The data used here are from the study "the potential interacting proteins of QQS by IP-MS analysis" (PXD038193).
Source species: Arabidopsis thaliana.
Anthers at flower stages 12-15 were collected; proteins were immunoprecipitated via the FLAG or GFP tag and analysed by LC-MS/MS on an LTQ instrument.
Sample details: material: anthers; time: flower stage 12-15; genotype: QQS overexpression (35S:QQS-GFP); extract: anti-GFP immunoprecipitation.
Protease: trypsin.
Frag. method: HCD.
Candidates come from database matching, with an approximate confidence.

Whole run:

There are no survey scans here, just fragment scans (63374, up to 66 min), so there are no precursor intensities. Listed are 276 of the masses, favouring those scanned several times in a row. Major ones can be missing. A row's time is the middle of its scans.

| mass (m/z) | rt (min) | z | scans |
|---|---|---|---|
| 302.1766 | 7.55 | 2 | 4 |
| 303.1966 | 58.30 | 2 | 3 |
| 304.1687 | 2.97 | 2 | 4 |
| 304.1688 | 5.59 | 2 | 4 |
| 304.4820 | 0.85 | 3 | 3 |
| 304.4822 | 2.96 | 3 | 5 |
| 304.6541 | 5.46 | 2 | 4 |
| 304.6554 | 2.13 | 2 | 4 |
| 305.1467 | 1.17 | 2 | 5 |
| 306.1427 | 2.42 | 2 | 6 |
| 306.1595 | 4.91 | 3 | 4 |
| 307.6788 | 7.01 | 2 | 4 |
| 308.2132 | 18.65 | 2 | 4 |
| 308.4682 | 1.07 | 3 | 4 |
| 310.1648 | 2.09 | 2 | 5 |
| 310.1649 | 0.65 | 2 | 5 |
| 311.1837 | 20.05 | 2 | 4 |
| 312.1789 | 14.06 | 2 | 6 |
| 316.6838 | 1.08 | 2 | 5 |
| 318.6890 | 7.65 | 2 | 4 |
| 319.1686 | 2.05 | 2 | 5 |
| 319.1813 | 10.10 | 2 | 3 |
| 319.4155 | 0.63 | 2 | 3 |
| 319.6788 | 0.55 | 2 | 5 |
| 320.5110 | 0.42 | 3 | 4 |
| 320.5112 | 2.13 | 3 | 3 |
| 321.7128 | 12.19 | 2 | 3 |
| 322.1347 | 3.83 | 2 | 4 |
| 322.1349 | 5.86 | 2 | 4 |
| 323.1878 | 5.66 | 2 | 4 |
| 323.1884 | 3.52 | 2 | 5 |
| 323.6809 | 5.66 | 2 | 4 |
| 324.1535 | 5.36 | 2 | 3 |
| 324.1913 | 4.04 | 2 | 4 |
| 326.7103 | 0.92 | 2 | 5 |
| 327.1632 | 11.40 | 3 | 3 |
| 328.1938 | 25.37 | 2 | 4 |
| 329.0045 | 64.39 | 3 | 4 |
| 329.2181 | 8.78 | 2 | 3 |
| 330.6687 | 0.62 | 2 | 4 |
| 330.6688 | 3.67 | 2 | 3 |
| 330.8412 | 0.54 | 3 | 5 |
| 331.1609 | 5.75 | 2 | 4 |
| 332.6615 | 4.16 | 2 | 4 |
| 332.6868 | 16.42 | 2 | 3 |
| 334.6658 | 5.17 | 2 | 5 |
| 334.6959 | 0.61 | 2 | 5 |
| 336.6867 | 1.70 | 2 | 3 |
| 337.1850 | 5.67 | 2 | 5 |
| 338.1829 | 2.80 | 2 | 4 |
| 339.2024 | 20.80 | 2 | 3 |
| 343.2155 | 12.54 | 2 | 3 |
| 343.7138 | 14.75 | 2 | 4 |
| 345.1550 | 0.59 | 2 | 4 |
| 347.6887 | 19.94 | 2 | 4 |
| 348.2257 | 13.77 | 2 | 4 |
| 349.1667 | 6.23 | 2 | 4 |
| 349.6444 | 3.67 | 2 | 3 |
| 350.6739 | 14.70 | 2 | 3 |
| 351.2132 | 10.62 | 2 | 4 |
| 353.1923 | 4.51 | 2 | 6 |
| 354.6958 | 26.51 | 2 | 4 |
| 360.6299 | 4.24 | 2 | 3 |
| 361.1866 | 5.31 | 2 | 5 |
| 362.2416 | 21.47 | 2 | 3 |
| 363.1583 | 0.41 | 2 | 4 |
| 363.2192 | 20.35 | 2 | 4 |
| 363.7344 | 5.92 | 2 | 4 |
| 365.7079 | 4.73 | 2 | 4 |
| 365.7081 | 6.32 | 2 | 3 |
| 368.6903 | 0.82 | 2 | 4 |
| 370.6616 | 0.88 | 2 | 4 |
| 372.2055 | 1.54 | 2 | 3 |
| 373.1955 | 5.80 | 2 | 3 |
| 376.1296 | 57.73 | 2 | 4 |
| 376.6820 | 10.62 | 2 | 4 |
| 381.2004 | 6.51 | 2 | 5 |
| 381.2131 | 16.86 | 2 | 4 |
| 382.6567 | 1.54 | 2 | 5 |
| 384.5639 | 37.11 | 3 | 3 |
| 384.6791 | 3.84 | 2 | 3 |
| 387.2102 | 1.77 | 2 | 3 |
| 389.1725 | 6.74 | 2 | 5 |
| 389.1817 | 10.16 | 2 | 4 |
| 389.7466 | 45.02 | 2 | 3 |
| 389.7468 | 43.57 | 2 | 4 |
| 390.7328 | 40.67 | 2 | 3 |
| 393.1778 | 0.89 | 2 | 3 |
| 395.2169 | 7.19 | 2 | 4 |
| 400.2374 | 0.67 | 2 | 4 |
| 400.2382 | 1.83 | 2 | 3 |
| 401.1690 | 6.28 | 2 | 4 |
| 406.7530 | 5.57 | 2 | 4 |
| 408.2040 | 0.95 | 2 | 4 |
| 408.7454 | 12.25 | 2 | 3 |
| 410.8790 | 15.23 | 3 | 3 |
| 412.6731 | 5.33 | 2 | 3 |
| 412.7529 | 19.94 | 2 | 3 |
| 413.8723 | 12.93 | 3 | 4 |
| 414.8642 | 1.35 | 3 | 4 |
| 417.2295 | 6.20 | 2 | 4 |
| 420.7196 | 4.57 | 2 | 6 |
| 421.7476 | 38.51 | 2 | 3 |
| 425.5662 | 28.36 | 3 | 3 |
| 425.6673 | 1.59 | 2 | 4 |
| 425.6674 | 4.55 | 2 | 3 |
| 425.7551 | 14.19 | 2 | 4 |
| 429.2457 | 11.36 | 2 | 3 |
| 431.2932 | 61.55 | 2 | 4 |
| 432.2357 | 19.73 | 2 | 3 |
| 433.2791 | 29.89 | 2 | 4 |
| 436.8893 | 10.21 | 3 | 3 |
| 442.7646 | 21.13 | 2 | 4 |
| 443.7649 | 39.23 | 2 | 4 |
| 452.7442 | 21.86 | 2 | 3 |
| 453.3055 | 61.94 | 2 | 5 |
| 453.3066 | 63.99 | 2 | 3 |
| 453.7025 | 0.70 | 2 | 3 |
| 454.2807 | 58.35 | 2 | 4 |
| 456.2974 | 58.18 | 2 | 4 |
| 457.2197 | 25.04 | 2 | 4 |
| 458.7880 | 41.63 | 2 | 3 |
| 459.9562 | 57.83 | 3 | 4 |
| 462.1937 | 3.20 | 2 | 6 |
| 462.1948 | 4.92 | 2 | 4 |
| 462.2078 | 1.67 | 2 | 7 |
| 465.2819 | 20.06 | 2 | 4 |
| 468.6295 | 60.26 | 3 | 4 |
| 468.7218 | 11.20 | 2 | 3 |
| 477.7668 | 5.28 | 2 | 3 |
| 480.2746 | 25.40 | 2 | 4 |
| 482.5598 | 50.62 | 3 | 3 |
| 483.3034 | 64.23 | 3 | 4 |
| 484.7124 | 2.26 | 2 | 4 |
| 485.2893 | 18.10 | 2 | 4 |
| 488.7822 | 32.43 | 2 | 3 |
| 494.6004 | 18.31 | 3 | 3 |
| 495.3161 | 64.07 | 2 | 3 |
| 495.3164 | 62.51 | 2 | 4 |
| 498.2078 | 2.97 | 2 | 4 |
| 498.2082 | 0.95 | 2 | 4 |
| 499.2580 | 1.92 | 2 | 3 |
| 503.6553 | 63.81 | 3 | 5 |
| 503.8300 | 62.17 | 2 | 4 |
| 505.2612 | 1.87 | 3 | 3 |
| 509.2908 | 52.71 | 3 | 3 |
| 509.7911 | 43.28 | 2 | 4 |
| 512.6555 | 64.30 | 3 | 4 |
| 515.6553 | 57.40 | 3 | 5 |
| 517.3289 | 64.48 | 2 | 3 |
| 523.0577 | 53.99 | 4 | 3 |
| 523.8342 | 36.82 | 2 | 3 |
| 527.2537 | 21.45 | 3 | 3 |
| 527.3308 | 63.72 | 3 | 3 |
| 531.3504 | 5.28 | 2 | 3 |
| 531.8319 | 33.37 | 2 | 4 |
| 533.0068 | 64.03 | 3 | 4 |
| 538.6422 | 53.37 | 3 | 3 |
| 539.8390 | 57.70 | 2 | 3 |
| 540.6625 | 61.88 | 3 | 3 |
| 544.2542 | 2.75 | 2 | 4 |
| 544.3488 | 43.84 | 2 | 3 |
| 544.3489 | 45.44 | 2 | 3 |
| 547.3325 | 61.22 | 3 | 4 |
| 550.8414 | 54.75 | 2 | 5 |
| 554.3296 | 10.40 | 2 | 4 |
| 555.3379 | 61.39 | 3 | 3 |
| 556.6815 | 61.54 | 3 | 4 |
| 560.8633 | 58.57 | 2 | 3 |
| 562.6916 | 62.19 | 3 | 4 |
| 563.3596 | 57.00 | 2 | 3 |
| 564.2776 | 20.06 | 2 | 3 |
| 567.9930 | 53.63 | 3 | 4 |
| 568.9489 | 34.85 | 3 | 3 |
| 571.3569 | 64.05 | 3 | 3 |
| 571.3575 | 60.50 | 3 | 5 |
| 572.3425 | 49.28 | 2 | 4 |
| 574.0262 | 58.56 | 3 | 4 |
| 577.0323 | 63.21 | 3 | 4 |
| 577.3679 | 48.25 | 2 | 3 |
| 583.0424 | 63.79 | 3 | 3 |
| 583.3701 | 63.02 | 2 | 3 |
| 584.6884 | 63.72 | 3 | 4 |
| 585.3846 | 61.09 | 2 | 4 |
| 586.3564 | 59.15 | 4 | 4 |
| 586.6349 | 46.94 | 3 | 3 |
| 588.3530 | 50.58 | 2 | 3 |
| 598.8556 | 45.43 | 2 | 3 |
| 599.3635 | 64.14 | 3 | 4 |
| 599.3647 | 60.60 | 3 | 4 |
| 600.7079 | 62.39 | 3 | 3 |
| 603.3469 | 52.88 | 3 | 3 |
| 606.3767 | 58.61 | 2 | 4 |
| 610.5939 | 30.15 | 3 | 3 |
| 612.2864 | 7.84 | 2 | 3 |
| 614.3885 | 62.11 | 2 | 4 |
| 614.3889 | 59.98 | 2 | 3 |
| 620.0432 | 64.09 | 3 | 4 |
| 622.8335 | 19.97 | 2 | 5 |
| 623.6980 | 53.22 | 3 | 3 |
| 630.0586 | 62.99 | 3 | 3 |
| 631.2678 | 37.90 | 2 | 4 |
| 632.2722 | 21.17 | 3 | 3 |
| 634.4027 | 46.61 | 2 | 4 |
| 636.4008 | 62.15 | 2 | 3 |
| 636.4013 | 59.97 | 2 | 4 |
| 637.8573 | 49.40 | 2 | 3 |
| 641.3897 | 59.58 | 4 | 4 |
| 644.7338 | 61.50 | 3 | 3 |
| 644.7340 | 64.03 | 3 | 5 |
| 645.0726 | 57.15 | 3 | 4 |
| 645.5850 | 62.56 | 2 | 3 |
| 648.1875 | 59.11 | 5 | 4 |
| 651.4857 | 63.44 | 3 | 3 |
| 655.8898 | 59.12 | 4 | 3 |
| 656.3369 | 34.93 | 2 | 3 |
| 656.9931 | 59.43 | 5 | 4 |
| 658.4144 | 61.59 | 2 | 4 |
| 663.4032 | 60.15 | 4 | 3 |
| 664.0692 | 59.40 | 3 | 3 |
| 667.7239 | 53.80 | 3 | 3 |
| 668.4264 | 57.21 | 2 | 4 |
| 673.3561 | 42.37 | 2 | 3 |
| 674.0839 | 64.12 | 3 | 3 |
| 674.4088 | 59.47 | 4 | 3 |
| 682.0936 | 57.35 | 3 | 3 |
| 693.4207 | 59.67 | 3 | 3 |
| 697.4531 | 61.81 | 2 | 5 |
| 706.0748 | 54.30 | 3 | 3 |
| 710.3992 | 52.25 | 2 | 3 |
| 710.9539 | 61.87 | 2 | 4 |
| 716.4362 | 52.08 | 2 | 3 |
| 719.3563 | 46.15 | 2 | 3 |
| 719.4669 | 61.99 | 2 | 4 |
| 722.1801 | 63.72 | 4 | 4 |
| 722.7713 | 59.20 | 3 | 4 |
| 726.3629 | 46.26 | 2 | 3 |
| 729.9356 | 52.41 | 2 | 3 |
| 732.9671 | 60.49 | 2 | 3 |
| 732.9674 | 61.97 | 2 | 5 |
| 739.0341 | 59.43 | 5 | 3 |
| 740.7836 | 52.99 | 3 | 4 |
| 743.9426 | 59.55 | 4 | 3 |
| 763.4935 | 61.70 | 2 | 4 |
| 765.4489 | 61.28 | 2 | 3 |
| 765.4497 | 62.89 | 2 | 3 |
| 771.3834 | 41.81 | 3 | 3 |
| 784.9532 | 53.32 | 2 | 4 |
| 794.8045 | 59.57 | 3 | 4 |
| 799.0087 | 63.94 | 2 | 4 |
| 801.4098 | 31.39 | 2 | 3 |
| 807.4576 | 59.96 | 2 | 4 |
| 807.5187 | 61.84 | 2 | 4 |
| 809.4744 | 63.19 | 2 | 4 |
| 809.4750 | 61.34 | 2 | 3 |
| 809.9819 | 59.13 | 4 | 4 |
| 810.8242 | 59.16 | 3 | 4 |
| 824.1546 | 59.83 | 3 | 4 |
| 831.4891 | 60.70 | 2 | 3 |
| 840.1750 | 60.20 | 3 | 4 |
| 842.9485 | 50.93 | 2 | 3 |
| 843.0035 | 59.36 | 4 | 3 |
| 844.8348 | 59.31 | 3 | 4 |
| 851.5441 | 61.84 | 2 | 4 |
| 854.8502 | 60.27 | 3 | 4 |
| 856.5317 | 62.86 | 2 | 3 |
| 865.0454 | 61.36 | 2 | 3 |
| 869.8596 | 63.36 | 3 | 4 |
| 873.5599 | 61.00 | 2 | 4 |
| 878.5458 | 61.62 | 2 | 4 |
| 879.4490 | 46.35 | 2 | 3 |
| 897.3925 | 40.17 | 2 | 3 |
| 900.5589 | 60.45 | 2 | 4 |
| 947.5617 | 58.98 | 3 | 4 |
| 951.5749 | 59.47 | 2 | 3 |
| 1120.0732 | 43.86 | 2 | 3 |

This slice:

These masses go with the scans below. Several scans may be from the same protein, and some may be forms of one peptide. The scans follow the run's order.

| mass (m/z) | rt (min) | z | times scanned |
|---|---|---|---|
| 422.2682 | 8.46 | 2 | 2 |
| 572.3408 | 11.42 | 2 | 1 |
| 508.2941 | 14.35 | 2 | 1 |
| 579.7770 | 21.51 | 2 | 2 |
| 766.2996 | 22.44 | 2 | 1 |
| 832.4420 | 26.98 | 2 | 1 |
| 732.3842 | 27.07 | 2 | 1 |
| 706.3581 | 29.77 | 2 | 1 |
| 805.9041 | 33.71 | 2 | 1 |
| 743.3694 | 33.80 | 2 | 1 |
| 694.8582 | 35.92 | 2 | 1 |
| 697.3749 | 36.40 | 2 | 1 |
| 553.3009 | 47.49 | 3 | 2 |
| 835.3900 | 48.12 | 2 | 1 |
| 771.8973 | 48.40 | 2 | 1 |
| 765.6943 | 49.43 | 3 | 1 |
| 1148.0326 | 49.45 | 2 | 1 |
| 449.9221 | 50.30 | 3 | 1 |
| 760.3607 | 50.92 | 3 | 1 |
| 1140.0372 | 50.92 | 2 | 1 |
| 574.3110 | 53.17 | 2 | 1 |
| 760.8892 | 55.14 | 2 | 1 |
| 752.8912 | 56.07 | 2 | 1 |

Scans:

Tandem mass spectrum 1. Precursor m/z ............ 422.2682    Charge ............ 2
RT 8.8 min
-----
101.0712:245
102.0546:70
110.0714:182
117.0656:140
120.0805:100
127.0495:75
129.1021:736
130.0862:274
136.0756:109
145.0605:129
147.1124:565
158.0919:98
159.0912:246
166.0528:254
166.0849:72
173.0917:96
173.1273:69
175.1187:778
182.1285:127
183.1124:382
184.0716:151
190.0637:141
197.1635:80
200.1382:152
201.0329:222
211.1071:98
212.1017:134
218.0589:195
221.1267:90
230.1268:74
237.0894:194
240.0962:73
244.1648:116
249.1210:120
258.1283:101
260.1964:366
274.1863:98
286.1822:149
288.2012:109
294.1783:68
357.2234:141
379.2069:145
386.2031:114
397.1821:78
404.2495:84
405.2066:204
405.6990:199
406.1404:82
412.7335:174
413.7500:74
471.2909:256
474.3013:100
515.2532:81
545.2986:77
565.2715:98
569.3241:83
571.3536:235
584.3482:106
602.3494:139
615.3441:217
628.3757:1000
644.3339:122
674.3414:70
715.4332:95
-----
Leading candidate: KLVQDIK, probability 90%
Source protein: GDSL esterase/lipase EXL4 (EXL4, Q0WUV7)
Peak identities:
imm Q	101.0712
y1-H2O	129.1021
y1-NH3	130.0862
y1	147.1124
y2	260.1964
precursor-NH3++	413.7500
y5	602.3494
y6	715.4332

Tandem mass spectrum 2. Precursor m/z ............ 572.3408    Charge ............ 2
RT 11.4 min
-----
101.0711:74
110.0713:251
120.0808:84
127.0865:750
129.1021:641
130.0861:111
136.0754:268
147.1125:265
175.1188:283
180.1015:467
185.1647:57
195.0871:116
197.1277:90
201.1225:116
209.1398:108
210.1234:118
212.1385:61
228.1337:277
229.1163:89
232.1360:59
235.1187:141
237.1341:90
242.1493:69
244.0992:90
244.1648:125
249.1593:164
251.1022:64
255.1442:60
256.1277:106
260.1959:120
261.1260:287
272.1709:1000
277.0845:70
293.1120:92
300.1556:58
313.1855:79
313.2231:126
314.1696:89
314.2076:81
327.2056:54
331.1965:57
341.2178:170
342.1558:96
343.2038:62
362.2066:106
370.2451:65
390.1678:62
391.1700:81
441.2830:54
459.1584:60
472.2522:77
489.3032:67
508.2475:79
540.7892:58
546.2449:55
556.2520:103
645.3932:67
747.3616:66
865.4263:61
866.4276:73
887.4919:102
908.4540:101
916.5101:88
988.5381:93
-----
Leading candidate: KVQAEIISQK, probability 90%
Source protein: Preprotein translocase subunit SCY1, chloroplastic (SCY1, Q38885)
Peak identities:
imm Q	101.0711
y1-H2O	129.1021
y1-NH3	130.0861
y1	147.1125
y3	362.2066
y8	916.5101

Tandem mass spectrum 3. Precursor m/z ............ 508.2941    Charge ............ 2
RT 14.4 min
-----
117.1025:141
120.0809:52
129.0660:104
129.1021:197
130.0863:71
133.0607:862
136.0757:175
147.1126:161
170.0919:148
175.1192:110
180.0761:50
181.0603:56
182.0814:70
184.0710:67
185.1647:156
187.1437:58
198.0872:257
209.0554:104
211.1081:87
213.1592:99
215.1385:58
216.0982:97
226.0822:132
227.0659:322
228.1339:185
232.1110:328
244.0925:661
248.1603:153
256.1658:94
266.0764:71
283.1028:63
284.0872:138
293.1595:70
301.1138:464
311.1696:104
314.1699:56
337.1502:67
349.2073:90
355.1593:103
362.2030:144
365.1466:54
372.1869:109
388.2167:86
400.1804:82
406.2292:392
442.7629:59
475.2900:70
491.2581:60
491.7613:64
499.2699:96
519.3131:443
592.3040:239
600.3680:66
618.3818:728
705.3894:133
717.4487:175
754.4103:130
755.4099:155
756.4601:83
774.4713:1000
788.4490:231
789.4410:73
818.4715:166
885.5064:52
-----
Leading candidate: VQAEIISQK, probability 90%
Source protein: Preprotein translocase subunit SCY1, chloroplastic (SCY1, Q38885)
Peak identities:
y1-H2O	129.1021
y1-NH3	130.0863
y1	147.1126
b2-NH3	211.1081
b2	228.1339
y3	362.2030
y4	475.2900
y7	788.4490
Apparently also in the isolation window: DQGVVLGTTK, charge 2, m/z 509.28; its peaks: b2 244.0925, y2 248.1603, b3 301.1138, y3 349.2073, b4 400.1804, y4 406.2292, y5 519.3131, y6 618.3818, y7 717.4487, y8 774.4713

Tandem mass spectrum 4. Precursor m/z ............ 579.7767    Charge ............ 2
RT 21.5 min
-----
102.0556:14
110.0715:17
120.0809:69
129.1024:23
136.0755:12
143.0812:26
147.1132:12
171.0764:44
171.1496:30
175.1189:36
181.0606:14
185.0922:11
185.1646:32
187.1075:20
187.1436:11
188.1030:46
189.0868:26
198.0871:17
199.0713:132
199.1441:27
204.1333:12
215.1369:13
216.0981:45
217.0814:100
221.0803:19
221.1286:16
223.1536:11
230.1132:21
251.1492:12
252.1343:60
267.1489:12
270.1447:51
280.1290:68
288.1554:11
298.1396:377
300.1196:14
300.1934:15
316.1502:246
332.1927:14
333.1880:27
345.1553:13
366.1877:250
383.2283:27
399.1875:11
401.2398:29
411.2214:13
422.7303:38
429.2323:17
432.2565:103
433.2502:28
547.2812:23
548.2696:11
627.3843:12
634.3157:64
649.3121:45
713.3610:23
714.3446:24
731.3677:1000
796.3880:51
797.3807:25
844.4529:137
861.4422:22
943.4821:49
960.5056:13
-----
Leading candidate: NTFFSETGAGK, probability 99%
Source protein: Tubulin alpha-2 chain (TUBA2, B9DGT7) (or a close relative)
Peak identities:
imm E	102.0556
imm F	120.0809
y1-H2O	129.1024
y1	147.1132
y2-NH3	187.1075
a2	188.1030
b2-H2O	198.0871
b2-NH3	199.0713
y2	204.1333
b2	216.0981
y7-H2O++	316.1502
y4	332.1927
b3-H2O	345.1553
y7	649.3121
y8	796.3880

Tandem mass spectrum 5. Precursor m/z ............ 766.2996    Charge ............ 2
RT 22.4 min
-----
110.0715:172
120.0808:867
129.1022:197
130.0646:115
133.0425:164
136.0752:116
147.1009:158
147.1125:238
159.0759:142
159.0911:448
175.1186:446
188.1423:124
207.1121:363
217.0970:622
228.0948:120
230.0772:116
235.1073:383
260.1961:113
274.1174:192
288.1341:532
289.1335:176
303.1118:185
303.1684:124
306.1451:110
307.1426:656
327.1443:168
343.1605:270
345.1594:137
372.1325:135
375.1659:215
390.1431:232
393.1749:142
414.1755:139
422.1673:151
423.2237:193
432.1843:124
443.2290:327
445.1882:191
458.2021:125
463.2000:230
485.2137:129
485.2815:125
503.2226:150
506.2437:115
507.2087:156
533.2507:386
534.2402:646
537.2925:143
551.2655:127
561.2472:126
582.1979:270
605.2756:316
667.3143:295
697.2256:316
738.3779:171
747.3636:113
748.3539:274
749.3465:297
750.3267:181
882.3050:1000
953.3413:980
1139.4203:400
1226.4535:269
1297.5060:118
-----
Leading candidate: FSASWAGQDC[Carbamidomethyl]DC[Carbamidomethyl]K, probability 99%
Source protein: Hyccin (At5g64090, A0A178UFA2)
Peak identities:
imm F	120.0808
y1-H2O	129.1022
imm C(cam)	133.0425
y1	147.1125
SA internal	159.0759
imm W	159.0911
a2	207.1121
b2-H2O	217.0970
b2	235.1073
SW internal	274.1174
b3-H2O	288.1341
y2-H2O	289.1335
b3	306.1451
y2	307.1426
b4-H2O	375.1659
b4	393.1749
y3	422.1673
SASW internal	432.1843
b5-H2O	561.2472
y4	582.1979
y5	697.2256
y7	882.3050
y8	953.3413
y9	1139.4203
y10	1226.4535

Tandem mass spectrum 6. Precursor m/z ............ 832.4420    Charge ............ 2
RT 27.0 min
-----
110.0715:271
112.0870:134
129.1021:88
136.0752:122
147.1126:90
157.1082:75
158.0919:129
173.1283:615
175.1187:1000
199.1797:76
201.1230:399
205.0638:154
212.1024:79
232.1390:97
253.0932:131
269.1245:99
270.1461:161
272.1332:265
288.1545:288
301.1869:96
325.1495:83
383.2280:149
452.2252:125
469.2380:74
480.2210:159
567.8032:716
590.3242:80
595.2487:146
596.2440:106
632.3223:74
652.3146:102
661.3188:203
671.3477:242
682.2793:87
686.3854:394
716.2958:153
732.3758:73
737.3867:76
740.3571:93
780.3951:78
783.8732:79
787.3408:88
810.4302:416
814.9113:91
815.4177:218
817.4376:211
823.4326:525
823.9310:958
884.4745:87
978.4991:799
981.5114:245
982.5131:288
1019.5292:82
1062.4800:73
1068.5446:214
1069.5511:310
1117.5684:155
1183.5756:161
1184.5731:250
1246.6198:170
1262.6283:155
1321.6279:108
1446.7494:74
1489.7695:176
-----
Leading candidate: SLSIERPTYTNLNR, probability 99%
Source protein: Tubulin alpha-2 chain (TUBA2, B9DGT7)
Peak identities:
imm R-NH3	112.0870
imm Y	136.0752
y1-H2O	157.1082
y1-NH3	158.0919
a2	173.1283
y1	175.1187
b2	201.1230
b3-H2O	270.1461
y2-NH3	272.1332
b3	288.1545
b4-H2O	383.2280
y9++	567.8032
y10++	632.3223
b6	686.3854
y12++	732.3758
y6	780.3951
precursor-H2O++	823.4326
precursor-NH3++	823.9310
b8	884.4745
y8	978.4991
y9-NH3	1117.5684
y10-NH3	1246.6198
b11	1262.6283
y12-NH3	1446.7494
b13	1489.7695

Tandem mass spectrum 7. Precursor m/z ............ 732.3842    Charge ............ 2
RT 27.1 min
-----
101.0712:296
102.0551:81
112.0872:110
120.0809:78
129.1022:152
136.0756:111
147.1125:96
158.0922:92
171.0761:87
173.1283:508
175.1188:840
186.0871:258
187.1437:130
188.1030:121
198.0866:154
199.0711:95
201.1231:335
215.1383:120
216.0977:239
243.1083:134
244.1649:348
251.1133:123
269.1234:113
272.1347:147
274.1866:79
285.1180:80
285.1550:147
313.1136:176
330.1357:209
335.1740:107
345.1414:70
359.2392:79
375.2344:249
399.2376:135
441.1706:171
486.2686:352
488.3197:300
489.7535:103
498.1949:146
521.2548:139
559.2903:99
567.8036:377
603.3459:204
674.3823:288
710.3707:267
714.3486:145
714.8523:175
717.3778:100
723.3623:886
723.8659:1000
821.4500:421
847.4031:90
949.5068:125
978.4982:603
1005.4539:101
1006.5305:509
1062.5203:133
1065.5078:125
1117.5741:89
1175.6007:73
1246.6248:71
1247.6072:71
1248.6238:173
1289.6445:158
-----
Relative to scan 6, this peptide measures about 200.12 Da lighter. The peaks in common include that scan's b2, y1, y8 and y9++. Shifted by that mass: scan 6's b6 to 486.2686 (b4 here), b11 to 1062.5203 (b9 here), b13 to 1289.6445 (b11 here).
Leading candidate: SIERPTYTNLNR, probability 99%
Source protein: Tubulin alpha-2 chain (TUBA2, B9DGT7)
Peak identities:
imm E	102.0551
imm R-NH3	112.0872
imm Y	136.0756
y1-NH3	158.0922
a2	173.1283
y1	175.1188
b2	201.1231
y2-NH3	272.1347
IER internal	399.2376
b4	486.2686
y8++	489.7535
y9-NH3++	559.2903
y9++	567.8036
precursor-NH3++	723.8659
y8	978.4982
b9	1062.5203
y9-NH3	1117.5741
b10	1175.6007
y10-NH3	1246.6248
b11	1289.6445

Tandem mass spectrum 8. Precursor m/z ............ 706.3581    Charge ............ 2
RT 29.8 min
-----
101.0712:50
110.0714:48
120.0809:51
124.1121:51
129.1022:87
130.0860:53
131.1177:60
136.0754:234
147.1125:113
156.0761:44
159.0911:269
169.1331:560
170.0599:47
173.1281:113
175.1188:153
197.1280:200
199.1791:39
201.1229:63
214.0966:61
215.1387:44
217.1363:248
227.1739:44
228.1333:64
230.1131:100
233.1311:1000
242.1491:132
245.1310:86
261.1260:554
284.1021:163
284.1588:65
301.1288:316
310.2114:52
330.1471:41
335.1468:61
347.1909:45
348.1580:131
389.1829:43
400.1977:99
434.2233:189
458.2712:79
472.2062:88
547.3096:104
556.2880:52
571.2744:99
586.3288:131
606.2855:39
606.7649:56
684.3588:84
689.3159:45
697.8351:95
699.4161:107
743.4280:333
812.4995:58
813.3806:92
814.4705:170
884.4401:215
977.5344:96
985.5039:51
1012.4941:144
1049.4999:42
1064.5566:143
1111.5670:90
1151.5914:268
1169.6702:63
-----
Leading candidate: M[Oxidation]LSSYAPVISAEK, probability 99%
Source protein: Tubulin alpha-2 chain (TUBA2, B9DGT7) (or a close relative)
Peak identities:
y1-H2O	129.1022
y1-NH3	130.0860
imm Y	136.0754
y1	147.1125
LS-CO internal	173.1281
b2-CH4SO	197.1280
LS internal	201.1229
a2	233.1311
b2	261.1260
b3-CH4SO	284.1588
PVI internal	310.2114
b3-H2O	330.1471
y3	347.1909
b3	348.1580
y4	434.2233
y5	547.3096
y7	743.4280
y8	814.4705
y9	977.5344
y10	1064.5566
y11	1151.5914

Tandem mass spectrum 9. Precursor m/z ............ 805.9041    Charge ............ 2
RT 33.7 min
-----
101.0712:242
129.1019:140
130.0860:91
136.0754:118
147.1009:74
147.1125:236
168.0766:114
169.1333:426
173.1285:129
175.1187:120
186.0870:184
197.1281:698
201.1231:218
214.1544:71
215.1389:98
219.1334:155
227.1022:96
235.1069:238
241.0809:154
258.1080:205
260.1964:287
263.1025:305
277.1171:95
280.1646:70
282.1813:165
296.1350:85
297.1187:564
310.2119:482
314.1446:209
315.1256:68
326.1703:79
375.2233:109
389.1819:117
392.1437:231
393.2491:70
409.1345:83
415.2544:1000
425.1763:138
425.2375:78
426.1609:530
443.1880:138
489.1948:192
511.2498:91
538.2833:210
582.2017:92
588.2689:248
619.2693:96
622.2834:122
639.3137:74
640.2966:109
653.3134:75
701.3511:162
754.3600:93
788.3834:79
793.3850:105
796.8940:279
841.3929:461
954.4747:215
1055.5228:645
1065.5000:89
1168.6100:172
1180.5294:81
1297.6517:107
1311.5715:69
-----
Leading candidate: QGQEITISTDYDLK, probability 90%
Source protein: Pyruvate kinase (AXX17_At5g55530, A0A178UH02)
Peak identities:
a1	101.0712
y1-H2O	129.1019
y1-NH3	130.0860
imm Y	136.0754
y1	147.1125
b2-H2O	168.0766
IS-CO internal	173.1285
b2	186.0870
IT-H2O internal	197.1281
IS internal	201.1231
IT internal	215.1389
QE internal	258.1080
y2	260.1964
b3-H2O	296.1350
b3-NH3	297.1187
b3	314.1446
y3	375.2233
ITIS internal	415.2544
b4-H2O	425.1763
b4-NH3	426.1609
b4	443.1880
y4	538.2833
b6-H2O	639.3137
b6-NH3	640.2966
y5	653.3134
y6	754.3600
precursor-H2O++	796.8940
y7	841.3929
y8	954.4747
y9	1055.5228
y10	1168.6100
y11	1297.6517

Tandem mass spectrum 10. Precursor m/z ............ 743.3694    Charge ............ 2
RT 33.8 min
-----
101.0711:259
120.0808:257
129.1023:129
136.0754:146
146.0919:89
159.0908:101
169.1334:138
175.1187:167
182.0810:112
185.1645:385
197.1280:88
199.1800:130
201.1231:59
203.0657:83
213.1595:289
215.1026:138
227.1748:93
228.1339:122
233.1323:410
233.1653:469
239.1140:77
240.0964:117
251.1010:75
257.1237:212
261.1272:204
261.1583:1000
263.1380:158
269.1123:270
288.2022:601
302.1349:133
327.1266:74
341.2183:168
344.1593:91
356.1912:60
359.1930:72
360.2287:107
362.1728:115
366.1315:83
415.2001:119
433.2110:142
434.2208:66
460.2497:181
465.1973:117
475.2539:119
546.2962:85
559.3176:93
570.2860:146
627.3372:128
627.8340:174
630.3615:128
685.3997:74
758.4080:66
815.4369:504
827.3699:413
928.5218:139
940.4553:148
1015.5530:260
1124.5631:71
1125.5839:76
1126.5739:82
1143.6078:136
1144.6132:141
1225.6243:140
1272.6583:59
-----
Leading candidate: M[Oxidation]ITAIIPC[Carbamidomethyl]PNPDK, probability 90%
Source protein: GDSL esterase/lipase EXL4 (EXL4, Q0WUV7)
Peak identities:
y1-H2O	129.1023
b2-CH4SO	197.1280
a2	233.1323
b2	261.1272
b3-H2O	344.1593
y3	359.1930
b3	362.1728
b4-H2O	415.2001
b4	433.2110
b5	546.2962
y5	570.2860
y7	827.3699
y8	940.4553
y10	1124.5631
y11	1225.6243

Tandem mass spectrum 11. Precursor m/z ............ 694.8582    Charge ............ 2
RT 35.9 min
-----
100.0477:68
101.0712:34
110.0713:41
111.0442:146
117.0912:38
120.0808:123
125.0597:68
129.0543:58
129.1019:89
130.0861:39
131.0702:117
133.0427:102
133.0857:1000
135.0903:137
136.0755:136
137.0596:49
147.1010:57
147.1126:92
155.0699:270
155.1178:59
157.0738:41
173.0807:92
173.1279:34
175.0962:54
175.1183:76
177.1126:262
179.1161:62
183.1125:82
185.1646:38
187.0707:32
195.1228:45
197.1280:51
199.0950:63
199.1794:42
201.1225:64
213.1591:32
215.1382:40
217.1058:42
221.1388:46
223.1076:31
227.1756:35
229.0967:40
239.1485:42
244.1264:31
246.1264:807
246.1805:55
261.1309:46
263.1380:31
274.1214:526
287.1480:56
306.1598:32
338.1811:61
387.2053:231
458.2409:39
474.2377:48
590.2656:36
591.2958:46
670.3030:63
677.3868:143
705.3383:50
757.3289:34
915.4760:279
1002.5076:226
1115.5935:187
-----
Leading candidate: C[Carbamidomethyl]LLSPLNTEDVK, probability 99%
Source protein: Hyccin (At5g64090, A0A178UFA2)
Peak identities:
y1-H2O	129.1019
y1-NH3	130.0861
a1	133.0427
y1	147.1126
a2	246.1264
y2	246.1805
b2	274.1214
b3	387.2053
y8++	458.2409
b4	474.2377
y5	591.2958
PLNTED internal	670.3030
y6	705.3383
y8	915.4760
y9	1002.5076
y10	1115.5935

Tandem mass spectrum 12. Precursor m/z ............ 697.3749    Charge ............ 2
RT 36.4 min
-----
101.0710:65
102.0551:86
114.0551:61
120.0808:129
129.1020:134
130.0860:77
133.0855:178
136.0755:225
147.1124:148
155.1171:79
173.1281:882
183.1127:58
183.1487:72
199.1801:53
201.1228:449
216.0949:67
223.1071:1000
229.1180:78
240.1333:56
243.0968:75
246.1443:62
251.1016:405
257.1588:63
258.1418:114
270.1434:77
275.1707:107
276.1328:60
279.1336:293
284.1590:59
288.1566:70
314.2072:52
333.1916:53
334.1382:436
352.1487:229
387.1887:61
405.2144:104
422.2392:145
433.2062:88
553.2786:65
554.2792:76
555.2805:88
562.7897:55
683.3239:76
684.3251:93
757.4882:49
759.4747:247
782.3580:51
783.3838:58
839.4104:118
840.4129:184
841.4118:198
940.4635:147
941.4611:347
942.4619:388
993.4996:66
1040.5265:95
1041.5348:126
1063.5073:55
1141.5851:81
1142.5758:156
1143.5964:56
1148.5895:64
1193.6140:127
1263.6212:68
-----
Leading candidate: SLSIERPTYTNL, probability 35%; else TVVSFGGVSREQK, probability 5%
More than one sequence is compatible with the scan.
Source protein: Tubulin alpha-2 chain (TUBA2, B9DGT7), if the peptide is right
Peak identities for the leading candidate:
imm E	102.0551
imm Y	136.0755
a2	173.1281
b2-H2O	183.1127
b2	201.1228
y2-NH3	229.1180
y2	246.1443
b3-H2O	270.1434
b3	288.1566
LSI internal	314.2072
y8	993.4996
b10	1148.5895
y10	1193.6140

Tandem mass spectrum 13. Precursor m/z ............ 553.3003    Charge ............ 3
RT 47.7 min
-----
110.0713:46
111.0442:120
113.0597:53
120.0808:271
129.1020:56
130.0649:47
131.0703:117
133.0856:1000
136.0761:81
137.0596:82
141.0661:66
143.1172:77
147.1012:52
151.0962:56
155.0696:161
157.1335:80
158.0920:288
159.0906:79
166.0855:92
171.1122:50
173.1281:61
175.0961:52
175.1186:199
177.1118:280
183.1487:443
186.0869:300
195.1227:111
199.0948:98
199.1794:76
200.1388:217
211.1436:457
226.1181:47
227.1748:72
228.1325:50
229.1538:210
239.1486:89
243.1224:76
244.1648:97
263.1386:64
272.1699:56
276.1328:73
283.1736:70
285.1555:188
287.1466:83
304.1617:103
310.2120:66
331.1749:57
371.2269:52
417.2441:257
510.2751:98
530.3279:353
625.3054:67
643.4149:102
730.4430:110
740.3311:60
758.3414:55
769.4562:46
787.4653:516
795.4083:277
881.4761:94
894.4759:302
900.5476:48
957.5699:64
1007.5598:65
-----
Leading candidate: NAVGGGTGSGLGSLLLER, probability 99%
Source protein: Tubulin alpha-2 chain (TUBA2, B9DGT7) (or a close relative)
Peak identities:
a2	158.0920
y1	175.1186
b2	186.0869
AVG internal	228.1325
b3	285.1555
y2	304.1617
LGSL internal	371.2269
y3	417.2441
y4	530.3279
y5	643.4149
y6	730.4430
b10-H2O	740.3311
b10	758.3414
y7-H2O	769.4562
y7	787.4653
y8	900.5476
y9	957.5699

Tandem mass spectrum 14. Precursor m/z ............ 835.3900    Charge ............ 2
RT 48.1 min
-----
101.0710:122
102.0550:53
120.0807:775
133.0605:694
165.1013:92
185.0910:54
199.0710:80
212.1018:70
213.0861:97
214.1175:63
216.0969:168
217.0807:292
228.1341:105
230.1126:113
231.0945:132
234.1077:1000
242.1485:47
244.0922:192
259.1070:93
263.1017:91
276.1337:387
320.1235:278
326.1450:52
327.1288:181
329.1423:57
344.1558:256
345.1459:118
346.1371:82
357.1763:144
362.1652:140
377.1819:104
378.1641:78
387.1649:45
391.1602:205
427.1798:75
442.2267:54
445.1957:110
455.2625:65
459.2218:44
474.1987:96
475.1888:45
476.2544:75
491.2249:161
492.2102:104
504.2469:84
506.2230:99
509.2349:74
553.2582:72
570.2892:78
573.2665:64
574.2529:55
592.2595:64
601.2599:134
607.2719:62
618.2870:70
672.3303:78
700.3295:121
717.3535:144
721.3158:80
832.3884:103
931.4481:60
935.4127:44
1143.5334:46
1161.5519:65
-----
Leading candidate: FDGALNVDVTEFQTN, probability 99%
Source protein: Tubulin alpha-2 chain (TUBA2, B9DGT7) (or a close relative)
Peak identities:
imm Q	101.0710
imm E	102.0550
imm F	120.0807
y1	133.0605
QT-H2O internal	212.1018
NV internal	214.1175
y2-H2O	216.0969
y2-NH3	217.0807
LN internal	228.1341
QT internal	230.1126
y2	234.1077
GAL internal	242.1485
DGA internal	244.0922
b2	263.1017
FQ internal	276.1337
b3	320.1235
NVD internal	329.1423
y3-H2O	344.1558
DGAL internal	357.1763
y3	362.1652
FQT internal	377.1819
TEF internal	378.1641
b4	391.1602
LNVD internal	442.2267
DVTE internal	445.1957
y4-H2O	491.2249
y4-NH3	492.2102
b5	504.2469
TEFQ internal	506.2230
y4	509.2349
b6-NH3	601.2599
b6	618.2870
b7-NH3	700.3295
b7	717.3535
y6-H2O	721.3158
b8	832.3884
b9	931.4481
y8-H2O	935.4127
b11-H2O	1143.5334
b11	1161.5519

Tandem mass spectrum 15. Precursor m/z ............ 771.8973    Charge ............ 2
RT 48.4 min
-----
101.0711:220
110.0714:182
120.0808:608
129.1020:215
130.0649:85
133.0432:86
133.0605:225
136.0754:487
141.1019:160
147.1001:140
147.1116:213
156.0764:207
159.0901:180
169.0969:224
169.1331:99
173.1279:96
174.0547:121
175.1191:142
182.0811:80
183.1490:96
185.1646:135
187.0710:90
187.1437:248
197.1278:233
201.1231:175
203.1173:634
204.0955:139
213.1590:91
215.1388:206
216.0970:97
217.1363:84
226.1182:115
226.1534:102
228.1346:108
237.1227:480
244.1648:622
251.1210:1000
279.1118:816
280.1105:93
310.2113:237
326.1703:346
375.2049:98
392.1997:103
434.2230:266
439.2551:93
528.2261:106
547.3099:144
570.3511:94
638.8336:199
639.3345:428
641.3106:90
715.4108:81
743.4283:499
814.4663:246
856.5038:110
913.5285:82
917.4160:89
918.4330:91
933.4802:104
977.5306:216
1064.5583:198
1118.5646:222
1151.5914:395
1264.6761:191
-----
Relative to scan 8, this peptide measures about 131.08 Da heavier. The peaks in common include that scan's y1, y4, y5, y7, y8, y9, y10 and y11. Moved by the same mass: that scan's b2 to 392.1997 (b3 here).
Leading candidate: FMLSSYAPVISAEK, probability 99%
Source protein: Tubulin alpha-2 chain (TUBA2, B9DGT7) (or a close relative)
Peak identities:
imm F	120.0808
y1-H2O	129.1020
imm Y	136.0754
y1	147.1116
a2	251.1210
b2	279.1118
PVI internal	310.2113
b3	392.1997
y4	434.2230
y5	547.3099
y7	743.4283
y8	814.4663
y9	977.5306
y10	1064.5583
y11	1151.5914
y12	1264.6761

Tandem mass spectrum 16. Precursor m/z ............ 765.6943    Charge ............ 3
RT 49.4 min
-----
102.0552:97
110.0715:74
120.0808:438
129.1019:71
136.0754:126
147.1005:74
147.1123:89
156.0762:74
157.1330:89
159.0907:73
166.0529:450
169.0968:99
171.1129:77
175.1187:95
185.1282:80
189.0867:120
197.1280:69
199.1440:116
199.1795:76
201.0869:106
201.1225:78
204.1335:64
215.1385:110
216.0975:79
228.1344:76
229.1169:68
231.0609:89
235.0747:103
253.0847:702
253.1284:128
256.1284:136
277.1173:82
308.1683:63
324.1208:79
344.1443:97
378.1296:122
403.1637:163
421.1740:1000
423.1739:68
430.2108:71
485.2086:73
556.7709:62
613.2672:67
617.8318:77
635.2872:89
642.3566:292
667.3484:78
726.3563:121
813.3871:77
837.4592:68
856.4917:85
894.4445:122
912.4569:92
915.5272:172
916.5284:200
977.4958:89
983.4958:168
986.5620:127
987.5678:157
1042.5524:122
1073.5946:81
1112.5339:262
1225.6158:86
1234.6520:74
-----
Leading candidate: AFHEQLSVAEITNSAFEPASM[Oxidation], probability 99%
Source protein: Tubulin alpha-2 chain (TUBA2, B9DGT7) (or a close relative)
Peak identities:
imm E	102.0552
imm H	110.0715
imm F	120.0808
y1	166.0529
PA internal	169.0968
VA internal	171.1129
y2-CH4SO	189.0867
IT-H2O internal	197.1280
AE internal	201.0869
LS internal	201.1225
IT internal	215.1385
TN internal	216.0975
y2-H2O	235.0747
y2	253.0847
PAS internal	256.1284
FE internal	277.1173
y3	324.1208
y4-H2O	403.1637
y4	421.1740
b4	485.2086
b10++	556.7709
b5	613.2672
b6	726.3563
b7	813.3871
b8-H2O	894.4445
b8	912.4569
b9	983.4958
b10	1112.5339
b11	1225.6158

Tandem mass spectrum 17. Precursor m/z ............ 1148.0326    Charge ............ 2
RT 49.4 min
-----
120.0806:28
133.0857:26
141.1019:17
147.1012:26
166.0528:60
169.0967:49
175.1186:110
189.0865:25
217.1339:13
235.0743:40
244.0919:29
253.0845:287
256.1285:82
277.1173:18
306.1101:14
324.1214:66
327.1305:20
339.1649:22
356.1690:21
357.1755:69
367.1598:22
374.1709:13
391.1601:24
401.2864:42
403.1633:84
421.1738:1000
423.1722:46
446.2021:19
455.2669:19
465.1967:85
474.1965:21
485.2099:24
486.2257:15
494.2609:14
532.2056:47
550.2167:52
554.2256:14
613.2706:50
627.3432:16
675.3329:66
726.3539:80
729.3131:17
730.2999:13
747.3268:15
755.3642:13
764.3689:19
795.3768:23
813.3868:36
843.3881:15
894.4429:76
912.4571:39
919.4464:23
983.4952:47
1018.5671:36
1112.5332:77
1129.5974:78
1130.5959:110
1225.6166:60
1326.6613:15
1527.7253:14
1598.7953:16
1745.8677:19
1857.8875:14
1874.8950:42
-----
Same neutral mass as scan 16, at another charge and at about the same time. Recurring here: that scan's b8, b9, b10, b11, y1, y2, y3 and y4.
Leading candidate: AFHEQLSVAEITNSAFEPASM[Oxidation], probability 99%
Source protein: Tubulin alpha-2 chain (TUBA2, B9DGT7) (or a close relative)
Peak identities:
imm F	120.0806
PA-CO internal	141.1019
y1	166.0528
PA internal	169.0967
y2-CH4SO	189.0865
y2-H2O	235.0743
y2	253.0845
PAS internal	256.1285
FE internal	277.1173
y3-H2O	306.1101
y3	324.1214
b3	356.1690
y4-CH4SO	357.1755
FEP internal	374.1709
y4-H2O	403.1633
y4	421.1738
b4	485.2099
y5-H2O	532.2056
y5	550.2167
b5	613.2706
b6	726.3539
b14-H2O++	755.3642
b14++	764.3689
b7-H2O	795.3768
b7	813.3868
b8-H2O	894.4429
b8	912.4571
b9	983.4952
b10	1112.5332
b11	1225.6166
b12	1326.6613
b14	1527.7253
b15	1598.7953
b17	1874.8950

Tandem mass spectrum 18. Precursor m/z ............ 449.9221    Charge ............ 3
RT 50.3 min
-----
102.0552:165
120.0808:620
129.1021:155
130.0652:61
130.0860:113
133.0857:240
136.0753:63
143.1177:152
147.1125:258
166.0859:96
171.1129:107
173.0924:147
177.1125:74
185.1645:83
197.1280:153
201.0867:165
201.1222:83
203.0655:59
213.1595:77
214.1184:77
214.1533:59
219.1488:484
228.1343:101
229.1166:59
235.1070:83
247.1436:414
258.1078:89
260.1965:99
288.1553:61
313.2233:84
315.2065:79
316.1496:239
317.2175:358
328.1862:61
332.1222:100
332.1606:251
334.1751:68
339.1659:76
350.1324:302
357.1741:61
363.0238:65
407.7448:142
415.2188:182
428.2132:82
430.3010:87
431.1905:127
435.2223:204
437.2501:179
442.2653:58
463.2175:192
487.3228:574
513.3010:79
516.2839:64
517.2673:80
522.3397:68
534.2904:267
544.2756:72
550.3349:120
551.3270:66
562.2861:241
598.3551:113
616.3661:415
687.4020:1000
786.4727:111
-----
Leading candidate: VFSDIVAEGLGIK, probability 99%
Source protein: GDSL esterase/lipase EXL4 (EXL4, Q0WUV7)
Peak identities:
imm E	102.0552
imm F	120.0808
y1-H2O	129.1021
y1-NH3	130.0860
VA-CO internal	143.1177
y1	147.1125
VA internal	171.1129
AE-CO internal	173.0924
IV-CO internal	185.1645
AE internal	201.0867
DI-CO internal	201.1222
SD internal	203.0655
IV internal	213.1595
a2	219.1488
GLG internal	228.1343
DI internal	229.1166
FS internal	235.1070
b2	247.1436
AEG internal	258.1078
y2	260.1965
SDI internal	316.1496
y3	317.2175
DIV internal	328.1862
FSD-H2O internal	332.1222
b3	334.1751
FSD internal	350.1324
VAEG internal	357.1741
SDIV internal	415.2188
y4	430.3010
b4-H2O	431.1905
FSDI internal	463.2175
y5	487.3228
a5	534.2904
b5-H2O	544.2756
b5	562.2861
y6-H2O	598.3551
y6	616.3661
y7	687.4020
y8	786.4727

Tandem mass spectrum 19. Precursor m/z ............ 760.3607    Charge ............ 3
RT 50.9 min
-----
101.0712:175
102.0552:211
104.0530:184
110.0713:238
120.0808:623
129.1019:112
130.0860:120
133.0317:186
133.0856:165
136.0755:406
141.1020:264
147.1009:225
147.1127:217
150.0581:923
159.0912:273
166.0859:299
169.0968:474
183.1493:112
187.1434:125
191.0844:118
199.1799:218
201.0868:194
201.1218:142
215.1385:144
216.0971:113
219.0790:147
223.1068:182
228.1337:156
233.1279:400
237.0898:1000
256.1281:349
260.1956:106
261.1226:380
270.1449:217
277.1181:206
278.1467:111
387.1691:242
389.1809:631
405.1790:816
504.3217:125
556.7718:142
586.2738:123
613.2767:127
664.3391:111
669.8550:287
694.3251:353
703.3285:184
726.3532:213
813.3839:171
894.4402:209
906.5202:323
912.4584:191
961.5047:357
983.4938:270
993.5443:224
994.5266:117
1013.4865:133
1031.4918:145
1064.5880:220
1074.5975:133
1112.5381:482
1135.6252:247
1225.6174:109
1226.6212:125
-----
Compared with scan 17, this peptide measures about 15.99 Da lighter. Recurring here: that scan's b5, b6, b7, b8, b9, b10 and b11. Moved by the same mass: that scan's y1 to 150.0581, y2 to 237.0898, y4 to 405.1790.
Leading candidate: AFHEQLSVAEITNSAFEPASM, probability 99%
Source protein: Tubulin alpha-2 chain (TUBA2, B9DGT7) (or a close relative)
Peak identities:
imm Q	101.0712
imm E	102.0552
imm M	104.0530
imm H	110.0713
imm F	120.0808
y1	150.0581
y2-H2O	219.0790
y2	237.0898
PAS internal	256.1281
y4-H2O	387.1691
y4	405.1790
b10++	556.7718
b5	613.2767
b6	726.3532
b7	813.3839
b8-H2O	894.4402
b8	912.4584
b9	983.4938
b19-NH3++	1013.4865
b10	1112.5381
b11	1225.6174
b11 iso1	1226.6212

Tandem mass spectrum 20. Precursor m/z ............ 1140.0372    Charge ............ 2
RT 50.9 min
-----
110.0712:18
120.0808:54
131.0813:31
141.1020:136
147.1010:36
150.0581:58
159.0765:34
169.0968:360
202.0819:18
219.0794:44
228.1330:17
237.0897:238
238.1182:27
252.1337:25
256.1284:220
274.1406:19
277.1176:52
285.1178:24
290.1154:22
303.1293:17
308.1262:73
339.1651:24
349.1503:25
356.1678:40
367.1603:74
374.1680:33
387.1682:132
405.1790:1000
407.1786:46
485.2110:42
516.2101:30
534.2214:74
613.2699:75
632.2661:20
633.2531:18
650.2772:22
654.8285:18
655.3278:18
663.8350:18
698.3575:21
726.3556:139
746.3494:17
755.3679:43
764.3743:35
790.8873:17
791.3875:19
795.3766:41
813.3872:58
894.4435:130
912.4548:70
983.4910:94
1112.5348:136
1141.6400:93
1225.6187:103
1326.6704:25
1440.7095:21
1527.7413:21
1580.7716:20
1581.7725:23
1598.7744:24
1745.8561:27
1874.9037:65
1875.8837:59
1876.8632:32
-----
Same neutral mass as scan 19, in a different charge state and at about the same time. Recurring here: scan 19's b7, b8, b9, b10, b11, y1, y2 and y4.
Leading candidate: AFHEQLSVAEITNSAFEPASM, probability 99%
Source protein: Tubulin alpha-2 chain (TUBA2, B9DGT7) (or a close relative)
Peak identities:
imm H	110.0712
imm F	120.0808
SA-CO internal	131.0813
PA-CO internal	141.1020
y1	150.0581
SA internal	159.0765
PA internal	169.0968
NS internal	202.0819
y2-H2O	219.0794
y2	237.0897
PAS-H2O internal	238.1182
PAS internal	256.1284
FE internal	277.1176
TNS-H2O internal	285.1178
y3-H2O	290.1154
TNS internal	303.1293
y3	308.1262
b3	356.1678
FEP internal	374.1680
y4-H2O	387.1682
y4	405.1790
b4	485.2110
y5-H2O	516.2101
y5	534.2214
b5	613.2699
b12-H2O++	654.8285
b12-NH3++	655.3278
b12++	663.8350
a6	698.3575
b6	726.3556
b14-H2O++	755.3679
b14++	764.3743
b15-H2O++	790.8873
b15-H2O++ iso1	791.3875
b7-H2O	795.3766
b7	813.3872
b8-H2O	894.4435
b8	912.4548
b9	983.4910
b10	1112.5348
b11	1225.6187
b12	1326.6704
b13	1440.7095
b14	1527.7413
b15-H2O	1580.7716
b15-H2O iso1	1581.7725
b15	1598.7744
b16	1745.8561
b17	1874.9037

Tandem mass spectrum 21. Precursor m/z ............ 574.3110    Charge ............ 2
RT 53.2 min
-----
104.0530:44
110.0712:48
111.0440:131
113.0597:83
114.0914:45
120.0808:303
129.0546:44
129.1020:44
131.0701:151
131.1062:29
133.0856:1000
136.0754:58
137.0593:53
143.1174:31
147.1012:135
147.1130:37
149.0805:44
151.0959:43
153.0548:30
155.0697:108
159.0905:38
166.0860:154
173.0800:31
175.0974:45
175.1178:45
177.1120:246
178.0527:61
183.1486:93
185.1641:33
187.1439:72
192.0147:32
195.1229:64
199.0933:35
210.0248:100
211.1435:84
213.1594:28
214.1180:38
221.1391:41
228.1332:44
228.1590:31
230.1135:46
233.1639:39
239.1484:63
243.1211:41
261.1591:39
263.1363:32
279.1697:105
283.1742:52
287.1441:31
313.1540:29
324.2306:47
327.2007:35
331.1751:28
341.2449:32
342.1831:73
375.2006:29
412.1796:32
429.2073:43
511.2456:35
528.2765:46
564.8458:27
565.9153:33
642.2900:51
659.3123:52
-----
Leading candidate: VNSAGVMPIIF, probability 85%
Source protein: Preprotein translocase subunit SCY1, chloroplastic (SCY1, Q38885)
Peak identities:
imm M	104.0530
imm F	120.0808
y1	166.0860
b2	214.1180
y2-H2O	261.1591
y2	279.1697
b5-NH3	412.1796
b5	429.2073
b6-NH3	511.2456
b6	528.2765
b7-NH3	642.2900
b7	659.3123

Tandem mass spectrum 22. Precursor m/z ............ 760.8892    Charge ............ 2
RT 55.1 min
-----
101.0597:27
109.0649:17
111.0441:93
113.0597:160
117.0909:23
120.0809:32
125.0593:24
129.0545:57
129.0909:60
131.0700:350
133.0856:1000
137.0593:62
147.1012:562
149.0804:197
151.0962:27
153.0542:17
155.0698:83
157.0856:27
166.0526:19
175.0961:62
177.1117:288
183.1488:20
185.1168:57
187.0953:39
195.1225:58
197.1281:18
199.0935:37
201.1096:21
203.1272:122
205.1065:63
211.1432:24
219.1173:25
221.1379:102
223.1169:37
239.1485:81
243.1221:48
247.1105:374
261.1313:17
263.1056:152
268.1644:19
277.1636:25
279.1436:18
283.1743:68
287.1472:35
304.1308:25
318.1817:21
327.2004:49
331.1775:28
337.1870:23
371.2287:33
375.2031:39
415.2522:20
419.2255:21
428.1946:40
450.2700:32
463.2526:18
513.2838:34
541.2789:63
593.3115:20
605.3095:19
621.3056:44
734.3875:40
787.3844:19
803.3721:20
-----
Leading candidate: FAVM[Oxidation]GVIPLGC[Carbamidomethyl]LPM, probability 40%
Source protein: GDSL esterase/lipase EXL4 (EXL4, Q0WUV7) (or a close relative), if the peptide is right
Peak identities:
imm F	120.0809
y2	247.1105
b3	318.1817
a6	593.3115
b6	621.3056
b7	734.3875
y7	787.3844

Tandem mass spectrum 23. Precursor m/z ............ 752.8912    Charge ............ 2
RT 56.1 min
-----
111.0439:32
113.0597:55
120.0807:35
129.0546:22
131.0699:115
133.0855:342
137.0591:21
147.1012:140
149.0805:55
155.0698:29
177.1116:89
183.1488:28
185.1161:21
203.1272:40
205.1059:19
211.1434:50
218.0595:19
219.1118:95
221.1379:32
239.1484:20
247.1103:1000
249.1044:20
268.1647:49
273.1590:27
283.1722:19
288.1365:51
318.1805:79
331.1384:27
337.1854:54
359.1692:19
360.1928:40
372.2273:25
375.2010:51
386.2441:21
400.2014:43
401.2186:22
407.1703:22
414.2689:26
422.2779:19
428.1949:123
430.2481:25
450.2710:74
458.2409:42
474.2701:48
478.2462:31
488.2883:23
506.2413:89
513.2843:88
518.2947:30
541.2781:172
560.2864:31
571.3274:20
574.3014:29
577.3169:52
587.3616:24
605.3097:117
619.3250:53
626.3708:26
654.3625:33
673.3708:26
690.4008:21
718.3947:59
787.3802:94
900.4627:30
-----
Leading candidate: FAVMGVIPLGC[Carbamidomethyl]LPM, probability 99%
Source protein: GDSL esterase/lipase EXL4 (EXL4, Q0WUV7) (or a close relative)
Peak identities:
imm F	120.0807
b2	219.1118
y2	247.1103
PLG internal	268.1647
VMG internal	288.1365
b3	318.1805
y3	360.1928
MGVI internal	401.2186
PLGC[Carbamidomethyl] internal	428.1949
a5	478.2462
b5	506.2413
PLGC[Carbamidomethyl]L internal	541.2781
a6	577.3169
b6	605.3097
a7	690.4008
b7	718.3947
y7	787.3802
y8	900.4627

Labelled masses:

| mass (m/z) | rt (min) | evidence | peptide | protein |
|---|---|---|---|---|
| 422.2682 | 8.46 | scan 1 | KLVQDIK | EXL4 |
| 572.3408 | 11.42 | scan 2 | KVQAEIISQK | SCY1 |
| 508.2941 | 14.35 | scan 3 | VQAEIISQK | SCY1 |
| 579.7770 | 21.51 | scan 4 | NTFFSETGAGK | TUBA2 (or a close relative) |
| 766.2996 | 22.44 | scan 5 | FSASWAGQDC[Carbamidomethyl]DC[Carbamidomethyl]K | Hyccin (A0A178UFA2) |
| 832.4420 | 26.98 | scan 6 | SLSIERPTYTNLNR | TUBA2 |
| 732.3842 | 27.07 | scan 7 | SIERPTYTNLNR | TUBA2 |
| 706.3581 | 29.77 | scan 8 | M[Oxidation]LSSYAPVISAEK | TUBA2 (or a close relative) |
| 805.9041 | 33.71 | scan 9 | QGQEITISTDYDLK | Pyruvate kinase (A0A178UH02) |
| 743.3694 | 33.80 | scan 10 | M[Oxidation]ITAIIPC[Carbamidomethyl]PNPDK | EXL4 |
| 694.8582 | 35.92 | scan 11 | C[Carbamidomethyl]LLSPLNTEDVK | Hyccin (A0A178UFA2) |
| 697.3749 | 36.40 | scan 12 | SLSIERPTYTNL (only a guess) | TUBA2, if the peptide is right |
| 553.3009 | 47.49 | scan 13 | NAVGGGTGSGLGSLLLER | TUBA2 (or a close relative) |
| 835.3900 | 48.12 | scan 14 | FDGALNVDVTEFQTN | TUBA2 (or a close relative) |
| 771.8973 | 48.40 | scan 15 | FMLSSYAPVISAEK | TUBA2 (or a close relative) |
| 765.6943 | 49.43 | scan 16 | AFHEQLSVAEITNSAFEPASM[Oxidation] | TUBA2 (or a close relative) |
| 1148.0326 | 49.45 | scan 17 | AFHEQLSVAEITNSAFEPASM[Oxidation] | TUBA2 (or a close relative) |
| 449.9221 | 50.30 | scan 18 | VFSDIVAEGLGIK | EXL4 |
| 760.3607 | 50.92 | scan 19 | AFHEQLSVAEITNSAFEPASM | TUBA2 (or a close relative) |
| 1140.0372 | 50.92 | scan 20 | AFHEQLSVAEITNSAFEPASM | TUBA2 (or a close relative) |
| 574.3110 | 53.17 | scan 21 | VNSAGVMPIIF | SCY1 |
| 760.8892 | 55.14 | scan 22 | FAVM[Oxidation]GVIPLGC[Carbamidomethyl]LPM (only a guess) | EXL4 (or a close relative), if the peptide is right |
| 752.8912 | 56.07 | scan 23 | FAVMGVIPLGC[Carbamidomethyl]LPM | EXL4 (or a close relative) |

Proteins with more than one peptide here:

- Scans 1, 10, 18 and 23: 4 peptides of GDSL esterase/lipase EXL4 (EXL4, Q0WUV7). These scans cover residues 74-86, 212-225, 301-313 and 333-339 of its 343 residues. 1 of the peptides could also come from a close relative. Scan 22 may belong here too.
- Scans 2, 3 and 21: 3 peptides of Preprotein translocase subunit SCY1, chloroplastic (SCY1, Q38885). These scans cover residues 380-390 and 528-537 of its 551 residues.
- Scans 4, 6, 7, 8, 13, 14, 15, 16, 17, 19 and 20: 8 peptides of Tubulin alpha-2 chain (TUBA2, B9DGT7). These scans cover residues 50-60, 139-156, 216-229, 244-258 and 267-301 of its 450 residues. 6 of the peptides could also come from a close relative. Scan 12 may belong here too.
- Scans 5 and 11: 2 peptides of Hyccin (At5g64090, A0A178UFA2). These scans cover residues 274-286 and 367-378 of its 448 residues.